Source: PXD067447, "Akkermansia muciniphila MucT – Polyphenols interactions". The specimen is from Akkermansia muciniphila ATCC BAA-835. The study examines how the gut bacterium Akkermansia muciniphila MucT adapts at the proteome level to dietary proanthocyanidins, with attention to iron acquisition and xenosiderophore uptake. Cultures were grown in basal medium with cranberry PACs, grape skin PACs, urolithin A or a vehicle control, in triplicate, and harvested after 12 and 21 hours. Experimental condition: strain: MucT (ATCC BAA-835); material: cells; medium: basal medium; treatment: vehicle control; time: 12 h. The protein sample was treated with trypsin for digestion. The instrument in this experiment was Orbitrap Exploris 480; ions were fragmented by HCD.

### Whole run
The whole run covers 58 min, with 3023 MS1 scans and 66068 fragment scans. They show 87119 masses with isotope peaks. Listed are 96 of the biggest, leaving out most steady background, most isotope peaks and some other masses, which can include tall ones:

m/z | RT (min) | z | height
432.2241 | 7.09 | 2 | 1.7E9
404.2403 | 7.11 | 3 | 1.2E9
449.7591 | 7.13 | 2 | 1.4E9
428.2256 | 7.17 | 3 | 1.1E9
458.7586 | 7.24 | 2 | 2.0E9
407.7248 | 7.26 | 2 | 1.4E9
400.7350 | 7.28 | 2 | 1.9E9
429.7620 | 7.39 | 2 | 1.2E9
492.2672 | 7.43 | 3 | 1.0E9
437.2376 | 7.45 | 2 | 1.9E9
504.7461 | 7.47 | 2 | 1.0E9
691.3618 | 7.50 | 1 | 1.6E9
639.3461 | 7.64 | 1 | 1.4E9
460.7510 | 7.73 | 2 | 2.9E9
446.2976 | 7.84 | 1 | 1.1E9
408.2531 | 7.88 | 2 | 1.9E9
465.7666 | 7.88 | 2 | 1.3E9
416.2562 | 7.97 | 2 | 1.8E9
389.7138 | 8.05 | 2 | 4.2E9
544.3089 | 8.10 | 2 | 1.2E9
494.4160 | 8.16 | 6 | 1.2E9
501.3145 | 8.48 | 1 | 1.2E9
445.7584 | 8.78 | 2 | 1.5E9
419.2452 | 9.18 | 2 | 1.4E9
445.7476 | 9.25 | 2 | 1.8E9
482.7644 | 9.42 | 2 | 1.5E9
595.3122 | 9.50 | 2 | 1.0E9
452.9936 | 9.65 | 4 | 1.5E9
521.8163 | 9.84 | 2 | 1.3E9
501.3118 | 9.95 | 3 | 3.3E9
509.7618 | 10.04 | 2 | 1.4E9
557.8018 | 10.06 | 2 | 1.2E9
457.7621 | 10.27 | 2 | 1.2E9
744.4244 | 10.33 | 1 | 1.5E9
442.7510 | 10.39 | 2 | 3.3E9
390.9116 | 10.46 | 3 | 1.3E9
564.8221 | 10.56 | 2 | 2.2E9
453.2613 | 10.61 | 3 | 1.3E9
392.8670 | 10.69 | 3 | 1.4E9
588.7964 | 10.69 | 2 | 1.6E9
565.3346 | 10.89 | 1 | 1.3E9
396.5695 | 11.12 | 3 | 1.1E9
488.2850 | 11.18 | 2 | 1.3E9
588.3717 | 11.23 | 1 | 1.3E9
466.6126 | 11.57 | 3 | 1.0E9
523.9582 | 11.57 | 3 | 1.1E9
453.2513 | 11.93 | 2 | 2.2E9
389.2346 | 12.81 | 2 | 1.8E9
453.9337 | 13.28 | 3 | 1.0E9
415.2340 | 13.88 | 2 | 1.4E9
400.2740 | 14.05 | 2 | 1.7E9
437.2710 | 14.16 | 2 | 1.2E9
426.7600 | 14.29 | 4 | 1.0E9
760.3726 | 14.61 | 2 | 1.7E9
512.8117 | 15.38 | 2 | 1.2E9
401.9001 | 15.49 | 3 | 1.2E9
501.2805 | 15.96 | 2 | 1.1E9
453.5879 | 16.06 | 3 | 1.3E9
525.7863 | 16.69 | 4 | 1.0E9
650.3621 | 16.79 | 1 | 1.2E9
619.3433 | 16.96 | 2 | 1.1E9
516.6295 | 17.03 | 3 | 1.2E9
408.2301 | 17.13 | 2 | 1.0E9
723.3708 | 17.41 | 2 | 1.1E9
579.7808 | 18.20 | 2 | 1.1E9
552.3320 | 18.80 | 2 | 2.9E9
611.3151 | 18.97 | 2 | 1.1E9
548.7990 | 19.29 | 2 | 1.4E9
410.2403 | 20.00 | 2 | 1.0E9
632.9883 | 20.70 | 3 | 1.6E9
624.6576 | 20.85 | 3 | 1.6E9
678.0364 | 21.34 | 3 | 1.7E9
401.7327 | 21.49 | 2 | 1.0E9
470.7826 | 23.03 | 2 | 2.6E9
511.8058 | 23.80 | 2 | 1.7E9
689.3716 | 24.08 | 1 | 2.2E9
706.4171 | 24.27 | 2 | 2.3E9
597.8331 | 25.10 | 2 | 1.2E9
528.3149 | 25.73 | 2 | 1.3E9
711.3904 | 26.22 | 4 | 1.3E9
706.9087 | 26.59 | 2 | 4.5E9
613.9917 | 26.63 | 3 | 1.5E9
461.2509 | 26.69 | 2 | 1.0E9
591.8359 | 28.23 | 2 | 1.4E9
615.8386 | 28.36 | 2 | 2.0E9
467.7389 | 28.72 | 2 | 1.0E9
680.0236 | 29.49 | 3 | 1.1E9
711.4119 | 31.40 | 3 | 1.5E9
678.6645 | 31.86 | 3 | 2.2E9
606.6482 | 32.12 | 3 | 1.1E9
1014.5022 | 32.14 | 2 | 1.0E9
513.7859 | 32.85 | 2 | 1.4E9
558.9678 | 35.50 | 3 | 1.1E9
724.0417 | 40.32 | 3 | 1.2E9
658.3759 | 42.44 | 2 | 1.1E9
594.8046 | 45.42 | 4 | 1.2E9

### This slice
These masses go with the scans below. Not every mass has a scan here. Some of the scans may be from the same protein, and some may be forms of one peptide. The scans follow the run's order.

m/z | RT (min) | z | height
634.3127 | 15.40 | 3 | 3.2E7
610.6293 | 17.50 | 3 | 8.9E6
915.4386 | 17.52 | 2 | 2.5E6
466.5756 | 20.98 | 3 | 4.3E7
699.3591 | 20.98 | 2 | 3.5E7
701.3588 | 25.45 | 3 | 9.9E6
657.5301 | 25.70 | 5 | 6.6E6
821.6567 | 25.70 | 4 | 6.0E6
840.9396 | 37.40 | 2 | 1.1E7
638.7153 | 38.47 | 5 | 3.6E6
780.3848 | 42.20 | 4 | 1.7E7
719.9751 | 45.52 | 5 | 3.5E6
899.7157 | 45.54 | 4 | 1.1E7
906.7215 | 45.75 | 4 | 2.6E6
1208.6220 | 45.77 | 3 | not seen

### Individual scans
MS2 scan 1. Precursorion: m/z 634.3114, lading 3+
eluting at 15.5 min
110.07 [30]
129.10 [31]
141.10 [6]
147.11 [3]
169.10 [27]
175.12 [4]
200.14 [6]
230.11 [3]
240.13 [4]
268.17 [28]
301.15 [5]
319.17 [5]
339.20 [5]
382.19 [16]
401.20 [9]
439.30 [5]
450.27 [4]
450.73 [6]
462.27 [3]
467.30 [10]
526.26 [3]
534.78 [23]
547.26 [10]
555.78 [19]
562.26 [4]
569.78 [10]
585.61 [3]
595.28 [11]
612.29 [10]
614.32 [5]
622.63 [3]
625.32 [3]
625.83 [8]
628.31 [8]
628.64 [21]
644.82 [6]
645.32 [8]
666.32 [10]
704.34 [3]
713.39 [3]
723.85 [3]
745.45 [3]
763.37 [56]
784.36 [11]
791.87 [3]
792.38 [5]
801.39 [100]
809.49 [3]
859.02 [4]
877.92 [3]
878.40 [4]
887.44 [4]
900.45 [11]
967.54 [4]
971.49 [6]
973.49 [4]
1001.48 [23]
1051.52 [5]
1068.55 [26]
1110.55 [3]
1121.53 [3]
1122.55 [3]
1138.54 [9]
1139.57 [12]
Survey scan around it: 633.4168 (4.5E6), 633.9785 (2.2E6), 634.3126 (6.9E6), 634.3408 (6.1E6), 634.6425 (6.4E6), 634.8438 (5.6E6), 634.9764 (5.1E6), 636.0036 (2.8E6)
Fragment annotation:
y1	175.12
y3	319.17
y5	595.28
y6	666.32
y7	763.37
y7 2+	382.19
b2	230.11
b5	614.32
b6	713.39
b7	887.44
b8	1001.48
b9	1138.54
b9 2+	569.78
b13 2+	791.87
b9-NH3	1121.53
b11-H2O 2+	644.82
a8	973.49
a9	1110.55
parent-H2O 3+	628.31
parent-NH3 3+	628.64
imm. H	110.07
b11-H2O 2+ M+1	645.32
b13 2+ M+1	792.38
ID: TQIRDVC(pam)NHPAFEGSR (90%)
Protein: 3'-phosphate/5'-hydroxy nucleic acid ligase (Amuc_0909, B2UQK6)

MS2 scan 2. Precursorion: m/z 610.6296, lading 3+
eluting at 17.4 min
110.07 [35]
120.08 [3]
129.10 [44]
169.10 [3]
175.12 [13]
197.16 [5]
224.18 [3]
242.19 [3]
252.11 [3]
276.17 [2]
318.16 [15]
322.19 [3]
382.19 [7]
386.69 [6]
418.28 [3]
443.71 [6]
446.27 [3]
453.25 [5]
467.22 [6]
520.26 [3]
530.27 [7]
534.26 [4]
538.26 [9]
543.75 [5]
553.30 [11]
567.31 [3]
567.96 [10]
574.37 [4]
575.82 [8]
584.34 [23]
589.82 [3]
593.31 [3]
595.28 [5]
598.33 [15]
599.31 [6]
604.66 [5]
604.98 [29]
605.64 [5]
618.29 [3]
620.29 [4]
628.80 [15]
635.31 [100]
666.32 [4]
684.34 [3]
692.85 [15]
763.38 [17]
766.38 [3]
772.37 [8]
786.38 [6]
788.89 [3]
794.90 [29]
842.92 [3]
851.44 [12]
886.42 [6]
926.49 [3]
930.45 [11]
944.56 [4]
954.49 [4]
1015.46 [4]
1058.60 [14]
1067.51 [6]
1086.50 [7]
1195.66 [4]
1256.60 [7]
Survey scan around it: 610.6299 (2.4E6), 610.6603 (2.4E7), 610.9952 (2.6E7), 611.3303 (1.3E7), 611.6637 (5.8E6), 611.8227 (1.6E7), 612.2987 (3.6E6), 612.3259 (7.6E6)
Relative to scan 1, the neutral mass is about 71.05 Da lighter. The peaks in common include scan 1's y1, y5, y6, y7 and y7 2+. Shifted by that mass, divided by the ion's charge: that scan's b8 to 930.45, b9 to 1067.51, b9 2+ to 534.26.
Fragment annotation:
y1	175.12
y5	595.28
y6	666.32
y7	763.38
y7 2+	382.19
b8	930.45
b9	1067.51
b9 2+	534.26
b11 2+	618.29
imm. H	110.07
imm. F	120.08
ID: TQIRDVCNHPAFEGSR (90%)
Protein: 3'-phosphate/5'-hydroxy nucleic acid ligase (Amuc_0909, B2UQK6)

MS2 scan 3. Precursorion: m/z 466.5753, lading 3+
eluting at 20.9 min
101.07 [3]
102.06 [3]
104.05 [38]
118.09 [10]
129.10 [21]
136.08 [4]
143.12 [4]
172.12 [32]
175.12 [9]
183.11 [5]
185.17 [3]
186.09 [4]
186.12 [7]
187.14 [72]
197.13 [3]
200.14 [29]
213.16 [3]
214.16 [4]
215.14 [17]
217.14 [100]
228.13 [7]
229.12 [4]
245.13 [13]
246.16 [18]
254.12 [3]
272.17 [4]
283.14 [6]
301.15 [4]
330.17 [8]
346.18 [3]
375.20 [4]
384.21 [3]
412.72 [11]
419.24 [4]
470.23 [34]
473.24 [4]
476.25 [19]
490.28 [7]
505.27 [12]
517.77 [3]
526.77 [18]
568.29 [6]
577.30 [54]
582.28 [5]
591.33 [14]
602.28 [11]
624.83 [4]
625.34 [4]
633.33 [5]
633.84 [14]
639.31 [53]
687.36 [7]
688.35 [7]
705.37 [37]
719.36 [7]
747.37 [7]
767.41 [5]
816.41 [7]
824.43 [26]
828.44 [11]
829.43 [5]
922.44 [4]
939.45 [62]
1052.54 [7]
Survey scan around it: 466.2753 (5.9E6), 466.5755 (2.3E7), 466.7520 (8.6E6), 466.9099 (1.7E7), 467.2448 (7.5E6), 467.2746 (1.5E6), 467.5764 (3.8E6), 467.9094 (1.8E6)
Fragment annotation:
y1	175.12
y2	246.16
y3	375.20
y4	476.25
y5	639.31
y6	767.41
y6 2+	384.21
y7	824.43
y7 2+	412.72
y8	939.45
y8 2+	470.23
y9	1052.54
y9 2+	526.77
y10 2+	577.30
y11 2+	633.84
b2	245.13
b3	346.18
y9-H2O 2+	517.77
y10-H2O 2+	568.29
y11-H2O 2+	624.83
a2	217.14
internal GK	186.12
internal IT-CO	187.14
internal IT-H2O	197.13
internal IT	215.14
internal ID	229.12
internal DGK	301.15
internal TID	330.17
imm. E	102.06
imm. M	104.05
imm. Y	136.08
ID: MITIDGKYTEAR (99%)
Protein: 3'-phosphate/5'-hydroxy nucleic acid ligase (Amuc_0909, B2UQK6)
Looks chimeric with: NLNTAFPR (2+, m/z 466.75): b2 228.13, y2 272.17, y3 419.24, y4 490.28, y5 591.33, y6 705.37

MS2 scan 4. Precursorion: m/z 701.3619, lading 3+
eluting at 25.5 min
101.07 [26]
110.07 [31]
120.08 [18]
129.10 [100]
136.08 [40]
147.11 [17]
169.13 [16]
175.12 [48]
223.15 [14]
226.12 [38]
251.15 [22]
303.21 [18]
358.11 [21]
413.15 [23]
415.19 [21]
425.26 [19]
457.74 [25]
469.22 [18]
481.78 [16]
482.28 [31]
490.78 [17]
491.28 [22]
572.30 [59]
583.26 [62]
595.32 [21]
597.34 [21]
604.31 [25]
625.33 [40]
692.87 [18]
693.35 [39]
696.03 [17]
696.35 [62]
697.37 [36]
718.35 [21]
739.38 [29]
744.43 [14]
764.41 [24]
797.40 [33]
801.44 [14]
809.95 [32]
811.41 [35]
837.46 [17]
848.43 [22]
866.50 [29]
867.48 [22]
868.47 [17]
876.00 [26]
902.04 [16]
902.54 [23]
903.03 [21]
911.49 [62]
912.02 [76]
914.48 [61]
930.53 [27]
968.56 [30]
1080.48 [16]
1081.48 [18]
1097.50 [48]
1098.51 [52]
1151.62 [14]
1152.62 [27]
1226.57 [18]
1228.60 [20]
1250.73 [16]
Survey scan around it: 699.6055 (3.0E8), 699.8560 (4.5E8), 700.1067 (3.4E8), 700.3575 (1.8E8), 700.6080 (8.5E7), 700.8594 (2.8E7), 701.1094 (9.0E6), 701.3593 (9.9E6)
Fragment annotation:
y1	175.12
y3	469.22
y4	583.26
y5	696.35
y6	797.40
y9	1097.50
b2 2+	129.10
b6	764.41
y9-NH3	1080.48
imm. Q	101.07
imm. Y	136.08
y9-NH3 M+1	1081.48
y9 M+1	1098.51
ID: KKGLC(pam)YLQGENTLNYMR (35%); else another sequence or form (65%)
Protein: 3'-phosphate/5'-hydroxy nucleic acid ligase (Amuc_0909, B2UQK6), if the peptide is right

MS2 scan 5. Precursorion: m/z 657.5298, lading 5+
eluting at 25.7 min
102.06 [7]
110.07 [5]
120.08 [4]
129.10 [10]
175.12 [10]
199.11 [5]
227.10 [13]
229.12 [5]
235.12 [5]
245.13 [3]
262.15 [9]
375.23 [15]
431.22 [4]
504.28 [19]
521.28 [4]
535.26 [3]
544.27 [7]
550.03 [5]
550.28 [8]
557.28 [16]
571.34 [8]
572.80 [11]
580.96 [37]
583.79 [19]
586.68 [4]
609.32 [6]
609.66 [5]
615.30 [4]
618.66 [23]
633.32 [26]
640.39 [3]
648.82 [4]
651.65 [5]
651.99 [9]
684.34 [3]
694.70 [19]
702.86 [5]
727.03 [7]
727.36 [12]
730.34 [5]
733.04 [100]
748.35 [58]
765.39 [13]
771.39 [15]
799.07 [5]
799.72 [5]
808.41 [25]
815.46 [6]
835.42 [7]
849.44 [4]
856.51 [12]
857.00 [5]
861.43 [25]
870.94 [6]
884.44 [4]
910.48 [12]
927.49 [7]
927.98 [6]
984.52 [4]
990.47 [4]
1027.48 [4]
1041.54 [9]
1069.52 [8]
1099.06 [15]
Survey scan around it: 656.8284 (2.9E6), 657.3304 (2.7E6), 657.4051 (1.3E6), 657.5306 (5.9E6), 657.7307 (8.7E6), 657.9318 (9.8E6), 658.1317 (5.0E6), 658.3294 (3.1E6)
Fragment annotation:
y1	175.12
y2	262.15
y3	375.23
y4	504.28
y5	633.32
y6	748.35
y7	861.43
y7 2+	431.22
y8	990.47
y9 2+	544.27
b13 2+	702.86
b14 2+	771.39
b15 2+	835.42
b15 3+	557.28
b16 2+	870.94
b16 3+	580.96
b17 2+	927.49
b17 3+	618.66
b19 2+	1041.54
b19 3+	694.70
b20 2+	1099.06
b20 3+	733.04
b21 3+	765.39
b22 3+	808.41
b24 3+	884.44
y2-NH3	245.13
y6-H2O	730.34
y9-H2O	1069.52
y9-H2O 2+	535.26
a1	102.06
internal PE-CO	199.11
internal PE	227.10
internal LD	229.12
imm. H	110.07
ID: ERVPSGMHARPSVHQALLDDPELDEEISR (99%)
Protein: 3'-phosphate/5'-hydroxy nucleic acid ligase (Amuc_0909, B2UQK6)

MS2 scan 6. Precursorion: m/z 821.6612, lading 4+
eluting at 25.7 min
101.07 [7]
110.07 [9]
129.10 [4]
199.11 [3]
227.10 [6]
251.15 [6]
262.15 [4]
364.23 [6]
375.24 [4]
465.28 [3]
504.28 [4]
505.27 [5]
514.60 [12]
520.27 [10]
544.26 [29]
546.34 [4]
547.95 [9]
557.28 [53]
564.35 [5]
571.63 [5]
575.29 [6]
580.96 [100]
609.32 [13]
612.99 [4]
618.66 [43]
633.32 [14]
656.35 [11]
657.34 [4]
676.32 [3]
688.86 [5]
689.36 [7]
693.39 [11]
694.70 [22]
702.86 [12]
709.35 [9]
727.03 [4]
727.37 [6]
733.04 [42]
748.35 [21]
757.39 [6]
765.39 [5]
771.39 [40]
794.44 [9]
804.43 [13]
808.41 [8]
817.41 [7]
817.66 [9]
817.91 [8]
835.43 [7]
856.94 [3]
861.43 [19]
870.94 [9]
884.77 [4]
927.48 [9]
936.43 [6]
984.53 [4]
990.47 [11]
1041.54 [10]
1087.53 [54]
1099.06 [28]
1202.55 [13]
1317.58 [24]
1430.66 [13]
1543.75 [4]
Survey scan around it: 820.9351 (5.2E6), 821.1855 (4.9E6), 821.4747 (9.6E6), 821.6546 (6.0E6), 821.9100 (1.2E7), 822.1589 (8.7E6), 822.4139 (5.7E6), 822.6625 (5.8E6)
The same neutral mass as scan 5, at another charge and at about the same time. The peaks in common include scan 5's y2, y3, y4, y5, y6, y7, y8 and y9 2+.
Fragment annotation:
y2	262.15
y3	375.24
y4	504.28
y5	633.32
y6	748.35
y7	861.43
y8	990.47
y9	1087.53
y9 2+	544.26
y10	1202.55
y11	1317.58
y12	1430.66
y13	1543.75
b13 2+	702.86
b14 2+	771.39
b14 3+	514.60
b15 2+	835.43
b15 3+	557.28
b16 2+	870.94
b16 3+	580.96
b17 2+	927.48
b17 3+	618.66
b18 3+	656.35
b19 2+	1041.54
b19 3+	694.70
b20 2+	1099.06
b20 3+	733.04
b21 3+	765.39
b22 3+	808.41
internal PE-CO	199.11
internal PE	227.10
imm. Q	101.07
imm. H	110.07
ID: ERVPSGMHARPSVHQALLDDPELDEEISR (99%)
Protein: 3'-phosphate/5'-hydroxy nucleic acid ligase (Amuc_0909, B2UQK6)

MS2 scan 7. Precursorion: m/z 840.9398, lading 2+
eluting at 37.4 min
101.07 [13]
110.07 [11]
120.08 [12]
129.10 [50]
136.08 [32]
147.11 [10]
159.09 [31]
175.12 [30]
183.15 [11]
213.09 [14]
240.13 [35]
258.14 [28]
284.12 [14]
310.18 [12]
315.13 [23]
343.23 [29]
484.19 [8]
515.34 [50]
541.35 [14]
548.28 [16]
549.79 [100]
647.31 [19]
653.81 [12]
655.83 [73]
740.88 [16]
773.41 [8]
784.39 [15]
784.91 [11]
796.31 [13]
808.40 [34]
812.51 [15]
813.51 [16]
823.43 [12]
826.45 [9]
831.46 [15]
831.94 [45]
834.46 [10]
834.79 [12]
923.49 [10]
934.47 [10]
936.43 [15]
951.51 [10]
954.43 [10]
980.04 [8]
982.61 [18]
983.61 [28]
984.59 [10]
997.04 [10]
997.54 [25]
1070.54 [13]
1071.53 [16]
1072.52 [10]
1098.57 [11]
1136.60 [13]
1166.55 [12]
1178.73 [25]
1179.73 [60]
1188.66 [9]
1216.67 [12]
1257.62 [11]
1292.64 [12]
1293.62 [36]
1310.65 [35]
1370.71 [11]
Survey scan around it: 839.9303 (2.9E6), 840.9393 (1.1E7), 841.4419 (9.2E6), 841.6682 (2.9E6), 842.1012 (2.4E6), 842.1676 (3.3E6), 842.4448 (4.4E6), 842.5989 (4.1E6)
Fragment annotation:
y1	175.12
y4	515.34
y8	951.51
y9	1098.57
y9 2+	549.79
y11	1310.65
y11 2+	655.83
y13 2+	740.88
y14 2+	784.39
b3	258.14
y8-NH3	934.47
y11-H2O	1292.64
y11-NH3	1293.62
y11-NH3 2+	647.31
b3-H2O	240.13
parent-H2O 2+	831.94
internal PD	213.09
imm. F	120.08
ID: LSGLPDFSSFDARLR (99%)
Protein: 3'-phosphate/5'-hydroxy nucleic acid ligase (Amuc_0909, B2UQK6)

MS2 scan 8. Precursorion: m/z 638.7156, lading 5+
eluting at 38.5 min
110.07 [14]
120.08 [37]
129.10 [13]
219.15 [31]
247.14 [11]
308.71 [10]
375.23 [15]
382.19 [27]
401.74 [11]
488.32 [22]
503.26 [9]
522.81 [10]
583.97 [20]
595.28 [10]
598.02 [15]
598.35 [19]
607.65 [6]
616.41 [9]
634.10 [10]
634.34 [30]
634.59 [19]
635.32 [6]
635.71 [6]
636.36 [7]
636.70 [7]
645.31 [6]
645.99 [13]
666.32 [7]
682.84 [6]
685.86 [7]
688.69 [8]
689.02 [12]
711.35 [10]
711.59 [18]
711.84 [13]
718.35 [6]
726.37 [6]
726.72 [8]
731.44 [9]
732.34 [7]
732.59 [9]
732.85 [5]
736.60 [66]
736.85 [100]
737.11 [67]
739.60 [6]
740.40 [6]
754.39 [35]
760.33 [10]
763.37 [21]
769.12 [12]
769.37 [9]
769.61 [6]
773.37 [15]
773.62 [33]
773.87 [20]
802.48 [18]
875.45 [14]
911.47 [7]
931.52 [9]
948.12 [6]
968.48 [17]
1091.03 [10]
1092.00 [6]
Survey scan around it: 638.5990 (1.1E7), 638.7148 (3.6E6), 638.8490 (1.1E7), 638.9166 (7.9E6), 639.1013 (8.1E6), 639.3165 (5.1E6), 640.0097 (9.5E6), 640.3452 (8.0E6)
Fragment annotation:
y5	595.28
y6	666.32
y7	763.37
y7 2+	382.19
y24 3+	948.12
b2	247.14
b11 2+	645.31
a2	219.15
parent-NH3 5+	635.32
imm. H	110.07
imm. F	120.08
ID: VFTDELEDLARTQIRDVC(pam)NHPAFEGSR (30%); else another sequence or form (70%)
Protein: 3'-phosphate/5'-hydroxy nucleic acid ligase (Amuc_0909, B2UQK6), if the peptide is right

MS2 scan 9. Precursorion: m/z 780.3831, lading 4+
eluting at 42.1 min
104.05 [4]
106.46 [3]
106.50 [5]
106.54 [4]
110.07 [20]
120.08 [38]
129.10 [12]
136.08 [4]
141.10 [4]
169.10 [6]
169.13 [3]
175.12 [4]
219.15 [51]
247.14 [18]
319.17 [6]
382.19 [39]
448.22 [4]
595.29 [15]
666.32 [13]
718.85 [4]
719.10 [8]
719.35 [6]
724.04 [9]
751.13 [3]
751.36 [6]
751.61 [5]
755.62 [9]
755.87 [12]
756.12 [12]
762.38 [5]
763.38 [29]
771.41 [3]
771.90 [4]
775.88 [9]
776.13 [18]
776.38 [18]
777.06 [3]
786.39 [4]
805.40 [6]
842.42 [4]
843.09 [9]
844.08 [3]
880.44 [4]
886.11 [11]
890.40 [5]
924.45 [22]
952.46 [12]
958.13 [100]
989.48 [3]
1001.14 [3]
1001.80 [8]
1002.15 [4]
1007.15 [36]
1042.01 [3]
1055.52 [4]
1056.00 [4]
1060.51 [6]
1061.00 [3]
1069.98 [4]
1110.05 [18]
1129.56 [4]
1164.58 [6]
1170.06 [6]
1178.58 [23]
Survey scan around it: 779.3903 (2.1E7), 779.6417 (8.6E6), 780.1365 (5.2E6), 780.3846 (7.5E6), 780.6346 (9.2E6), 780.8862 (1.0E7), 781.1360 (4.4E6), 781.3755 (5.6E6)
Compared with scan 2, the neutral mass is about 1288.64 Da heavier. The peaks in common include scan 2's y1, y5, y6, y7 and y7 2+. Moved by the same mass, divided by the ion's charge: scan 2's b9 2+ to 1178.58 (b20 2+ here).
Fragment annotation:
y1	175.12
y3	319.17
y4	448.22
y5	595.29
y6	666.32
y7	763.38
y7 2+	382.19
y19 3+	724.04
y20 3+	762.38
y21 3+	805.40
y22 3+	843.09
y23 3+	886.11
y24 3+	924.45
y25 3+	958.13
y25 4+	718.85
y26 3+	1007.15
y26 4+	755.62
b2	247.14
b19 2+	1110.05
b20 2+	1178.58
b13-NH3 2+	751.36
b20-NH3 2+	1170.06
a2	219.15
parent-H2O 4+	775.88
parent-NH3 4+	776.13
internal PA-CO	141.10
internal PA	169.10
imm. H	110.07
imm. F	120.08
y25 4+ M+1	719.10
y25 4+ M+2	719.35
y26 4+ M+1	755.87
y26 4+ M+2	756.12
parent-NH3 4+ M+1	776.38
ID: VFTDELEDLARTQIRDVCNHPAFEGSR (99%)
Protein: 3'-phosphate/5'-hydroxy nucleic acid ligase (Amuc_0909, B2UQK6)

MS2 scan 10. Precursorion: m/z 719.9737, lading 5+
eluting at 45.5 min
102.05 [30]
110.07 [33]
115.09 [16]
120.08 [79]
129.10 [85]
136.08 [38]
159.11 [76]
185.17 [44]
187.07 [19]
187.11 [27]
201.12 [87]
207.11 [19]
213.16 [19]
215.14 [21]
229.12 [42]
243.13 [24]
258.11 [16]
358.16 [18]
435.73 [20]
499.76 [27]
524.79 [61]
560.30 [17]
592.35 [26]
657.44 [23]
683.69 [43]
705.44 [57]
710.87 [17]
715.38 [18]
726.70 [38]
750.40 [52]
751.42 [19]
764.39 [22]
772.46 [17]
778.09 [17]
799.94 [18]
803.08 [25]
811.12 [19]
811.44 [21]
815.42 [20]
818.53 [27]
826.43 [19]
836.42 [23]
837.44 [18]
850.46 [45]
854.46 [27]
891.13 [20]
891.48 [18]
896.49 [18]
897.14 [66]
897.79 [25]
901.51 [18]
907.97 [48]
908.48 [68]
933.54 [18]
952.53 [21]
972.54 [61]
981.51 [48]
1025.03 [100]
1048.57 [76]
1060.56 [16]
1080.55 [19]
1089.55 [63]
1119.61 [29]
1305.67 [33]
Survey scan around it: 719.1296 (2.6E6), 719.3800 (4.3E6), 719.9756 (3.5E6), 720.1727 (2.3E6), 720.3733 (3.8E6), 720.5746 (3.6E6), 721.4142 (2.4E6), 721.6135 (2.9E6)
Fragment annotation:
y5	657.44
y7	901.51
y8	972.54
y12 2+	750.40
y13 2+	799.94
y14 2+	850.46
y15 2+	907.97
y16 2+	981.51
y17 2+	1025.03
y17 3+	683.69
y18 2+	1089.55
y18 3+	726.70
y19 3+	764.39
b2	213.16
b5	592.35
b6	705.44
b8	933.54
b9	1048.57
b9 2+	524.79
b10	1119.61
b10 2+	560.30
b12	1305.67
y1-H2O	129.10
y18-H2O 2+	1080.55
a2	185.17
internal DA	187.07
internal TV	201.12
internal EL-CO	215.14
internal LD	229.12
internal EL	243.13
internal DAA	258.11
internal DLE	358.16
imm. E	102.05
imm. H	110.07
imm. F	120.08
imm. Y	136.08
y15 2+ M+1	908.48
ID: VILHELLDDAADLESFDTVHNYIAEDQIIRK (99%)
Protein: 3'-phosphate/5'-hydroxy nucleic acid ligase (Amuc_0909, B2UQK6)

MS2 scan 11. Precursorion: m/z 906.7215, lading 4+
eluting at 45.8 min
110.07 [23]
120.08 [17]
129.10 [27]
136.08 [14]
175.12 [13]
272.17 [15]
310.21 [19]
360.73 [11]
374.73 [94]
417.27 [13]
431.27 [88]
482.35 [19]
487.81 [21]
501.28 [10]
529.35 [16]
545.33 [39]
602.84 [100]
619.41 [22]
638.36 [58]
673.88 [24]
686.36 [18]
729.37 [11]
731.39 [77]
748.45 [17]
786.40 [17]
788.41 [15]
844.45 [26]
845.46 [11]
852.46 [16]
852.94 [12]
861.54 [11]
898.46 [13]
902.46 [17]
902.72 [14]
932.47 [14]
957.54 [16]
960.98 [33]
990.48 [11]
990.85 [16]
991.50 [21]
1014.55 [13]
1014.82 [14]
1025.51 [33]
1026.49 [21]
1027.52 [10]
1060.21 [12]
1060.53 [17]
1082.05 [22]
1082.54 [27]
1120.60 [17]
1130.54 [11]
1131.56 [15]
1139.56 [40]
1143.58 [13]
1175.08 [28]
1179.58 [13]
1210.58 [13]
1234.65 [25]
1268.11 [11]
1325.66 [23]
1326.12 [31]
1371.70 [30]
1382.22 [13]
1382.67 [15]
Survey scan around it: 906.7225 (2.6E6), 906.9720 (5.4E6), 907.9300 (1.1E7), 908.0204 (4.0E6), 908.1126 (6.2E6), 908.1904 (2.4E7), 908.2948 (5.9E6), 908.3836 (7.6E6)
Fragment annotation:
y1	175.12
y4	529.35
y7	844.45
y8	957.54
y9	1120.60
y10	1234.65
y11	1371.70
y11 2+	686.36
y16 2+	960.98
y17 2+	1025.51
y18 2+	1082.05
y19 2+	1139.56
y20 2+	1175.08
y21 2+	1210.58
y22 2+	1268.11
b4	482.35
b5	619.41
b5 2+	310.21
b6	748.45
b6 2+	374.73
b7	861.54
b7 2+	431.27
b8 2+	487.81
b9 2+	545.33
b10 2+	602.84
b11 2+	638.36
b12 2+	673.88
b13 2+	731.39
b15 2+	852.46
y19-H2O 2+	1130.54
b2-NH3 2+	120.08
b23-NH3 2+	1325.66
parent-NH3 4+	902.46
imm. H	110.07
imm. Y	136.08
ID: RVILHELLDDAADLESFDTVHNYIAEDQIIR (90%)
Protein: 3'-phosphate/5'-hydroxy nucleic acid ligase (Amuc_0909, B2UQK6)

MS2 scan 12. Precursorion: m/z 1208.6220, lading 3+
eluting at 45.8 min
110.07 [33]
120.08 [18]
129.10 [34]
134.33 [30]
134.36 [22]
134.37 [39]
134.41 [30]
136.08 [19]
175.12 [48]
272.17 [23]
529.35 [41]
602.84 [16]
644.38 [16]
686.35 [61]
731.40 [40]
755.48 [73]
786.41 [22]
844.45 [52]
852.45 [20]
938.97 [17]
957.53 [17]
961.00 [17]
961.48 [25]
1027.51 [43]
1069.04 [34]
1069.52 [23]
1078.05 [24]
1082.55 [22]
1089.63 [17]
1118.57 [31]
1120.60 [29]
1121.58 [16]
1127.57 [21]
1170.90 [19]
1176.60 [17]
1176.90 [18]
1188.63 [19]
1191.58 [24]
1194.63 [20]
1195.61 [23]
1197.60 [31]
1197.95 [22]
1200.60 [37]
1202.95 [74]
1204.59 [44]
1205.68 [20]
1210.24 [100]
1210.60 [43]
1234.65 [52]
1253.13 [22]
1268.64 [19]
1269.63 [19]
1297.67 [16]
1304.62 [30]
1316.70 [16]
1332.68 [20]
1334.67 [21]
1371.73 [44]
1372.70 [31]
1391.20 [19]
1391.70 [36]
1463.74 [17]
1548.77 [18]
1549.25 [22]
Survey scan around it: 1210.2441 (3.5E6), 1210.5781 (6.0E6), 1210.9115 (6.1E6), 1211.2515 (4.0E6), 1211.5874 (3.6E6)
The same neutral mass as scan 11, at another charge and at about the same time. The peaks in common include that scan's y1, y4, y7, y8, y9, y10, y11 2+ and y21 2+.
Fragment annotation:
y1	175.12
y4	529.35
y5	644.38
y7	844.45
y8	957.53
y9	1120.60
y10	1234.65
y11 2+	686.35
y13 2+	786.41
y21 2+	1210.60
b9	1089.63
b10 2+	602.84
b13 2+	731.40
b15 2+	852.45
b21 2+	1195.61
b2-NH3 2+	120.08
b17-NH3 2+	961.00
b19-NH3 2+	1069.04
b20-NH3 2+	1118.57
parent-NH3 3+	1202.95
imm. H	110.07
imm. Y	136.08
ID: RVILHELLDDAADLESFDTVHNYIAEDQIIR (90%)
Protein: 3'-phosphate/5'-hydroxy nucleic acid ligase (Amuc_0909, B2UQK6)

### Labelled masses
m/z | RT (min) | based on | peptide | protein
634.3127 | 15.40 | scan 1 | TQIRDVC(pam)NHPAFEGSR | 3'-phosphate/5'-hydroxy nucleic acid ligase (B2UQK6)
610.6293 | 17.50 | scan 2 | TQIRDVCNHPAFEGSR | 3'-phosphate/5'-hydroxy nucleic acid ligase (B2UQK6)
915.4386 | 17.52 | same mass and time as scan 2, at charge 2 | TQIRDVCNHPAFEGSR | 3'-phosphate/5'-hydroxy nucleic acid ligase (B2UQK6)
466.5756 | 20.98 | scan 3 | MITIDGKYTEAR | 3'-phosphate/5'-hydroxy nucleic acid ligase (B2UQK6)
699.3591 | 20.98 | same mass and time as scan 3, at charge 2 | MITIDGKYTEAR | 3'-phosphate/5'-hydroxy nucleic acid ligase (B2UQK6)
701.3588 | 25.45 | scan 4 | KKGLC(pam)YLQGENTLNYMR (only a guess) | 3'-phosphate/5'-hydroxy nucleic acid ligase (B2UQK6), if the peptide is right
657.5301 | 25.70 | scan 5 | ERVPSGMHARPSVHQALLDDPELDEEISR | 3'-phosphate/5'-hydroxy nucleic acid ligase (B2UQK6)
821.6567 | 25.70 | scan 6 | ERVPSGMHARPSVHQALLDDPELDEEISR | 3'-phosphate/5'-hydroxy nucleic acid ligase (B2UQK6)
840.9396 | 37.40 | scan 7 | LSGLPDFSSFDARLR | 3'-phosphate/5'-hydroxy nucleic acid ligase (B2UQK6)
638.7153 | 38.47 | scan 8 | VFTDELEDLARTQIRDVC(pam)NHPAFEGSR (only a guess) | 3'-phosphate/5'-hydroxy nucleic acid ligase (B2UQK6), if the peptide is right
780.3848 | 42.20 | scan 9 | VFTDELEDLARTQIRDVCNHPAFEGSR | 3'-phosphate/5'-hydroxy nucleic acid ligase (B2UQK6)
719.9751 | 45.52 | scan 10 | VILHELLDDAADLESFDTVHNYIAEDQIIRK | 3'-phosphate/5'-hydroxy nucleic acid ligase (B2UQK6)
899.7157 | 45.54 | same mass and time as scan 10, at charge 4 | VILHELLDDAADLESFDTVHNYIAEDQIIRK | 3'-phosphate/5'-hydroxy nucleic acid ligase (B2UQK6)
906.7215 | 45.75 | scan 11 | RVILHELLDDAADLESFDTVHNYIAEDQIIR | 3'-phosphate/5'-hydroxy nucleic acid ligase (B2UQK6)
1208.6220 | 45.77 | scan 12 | RVILHELLDDAADLESFDTVHNYIAEDQIIR | 3'-phosphate/5'-hydroxy nucleic acid ligase (B2UQK6)

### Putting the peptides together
- Scans 1, 2, 3, 5, 6, 7, 9, 10, 11 and 12: 7 peptides of 3'-phosphate/5'-hydroxy nucleic acid ligase (Amuc_0909, B2UQK6). These scans cover residues 1-39, 83-126 and 228-259 of its 371 residues. Scans 4 and 8 may belong here too.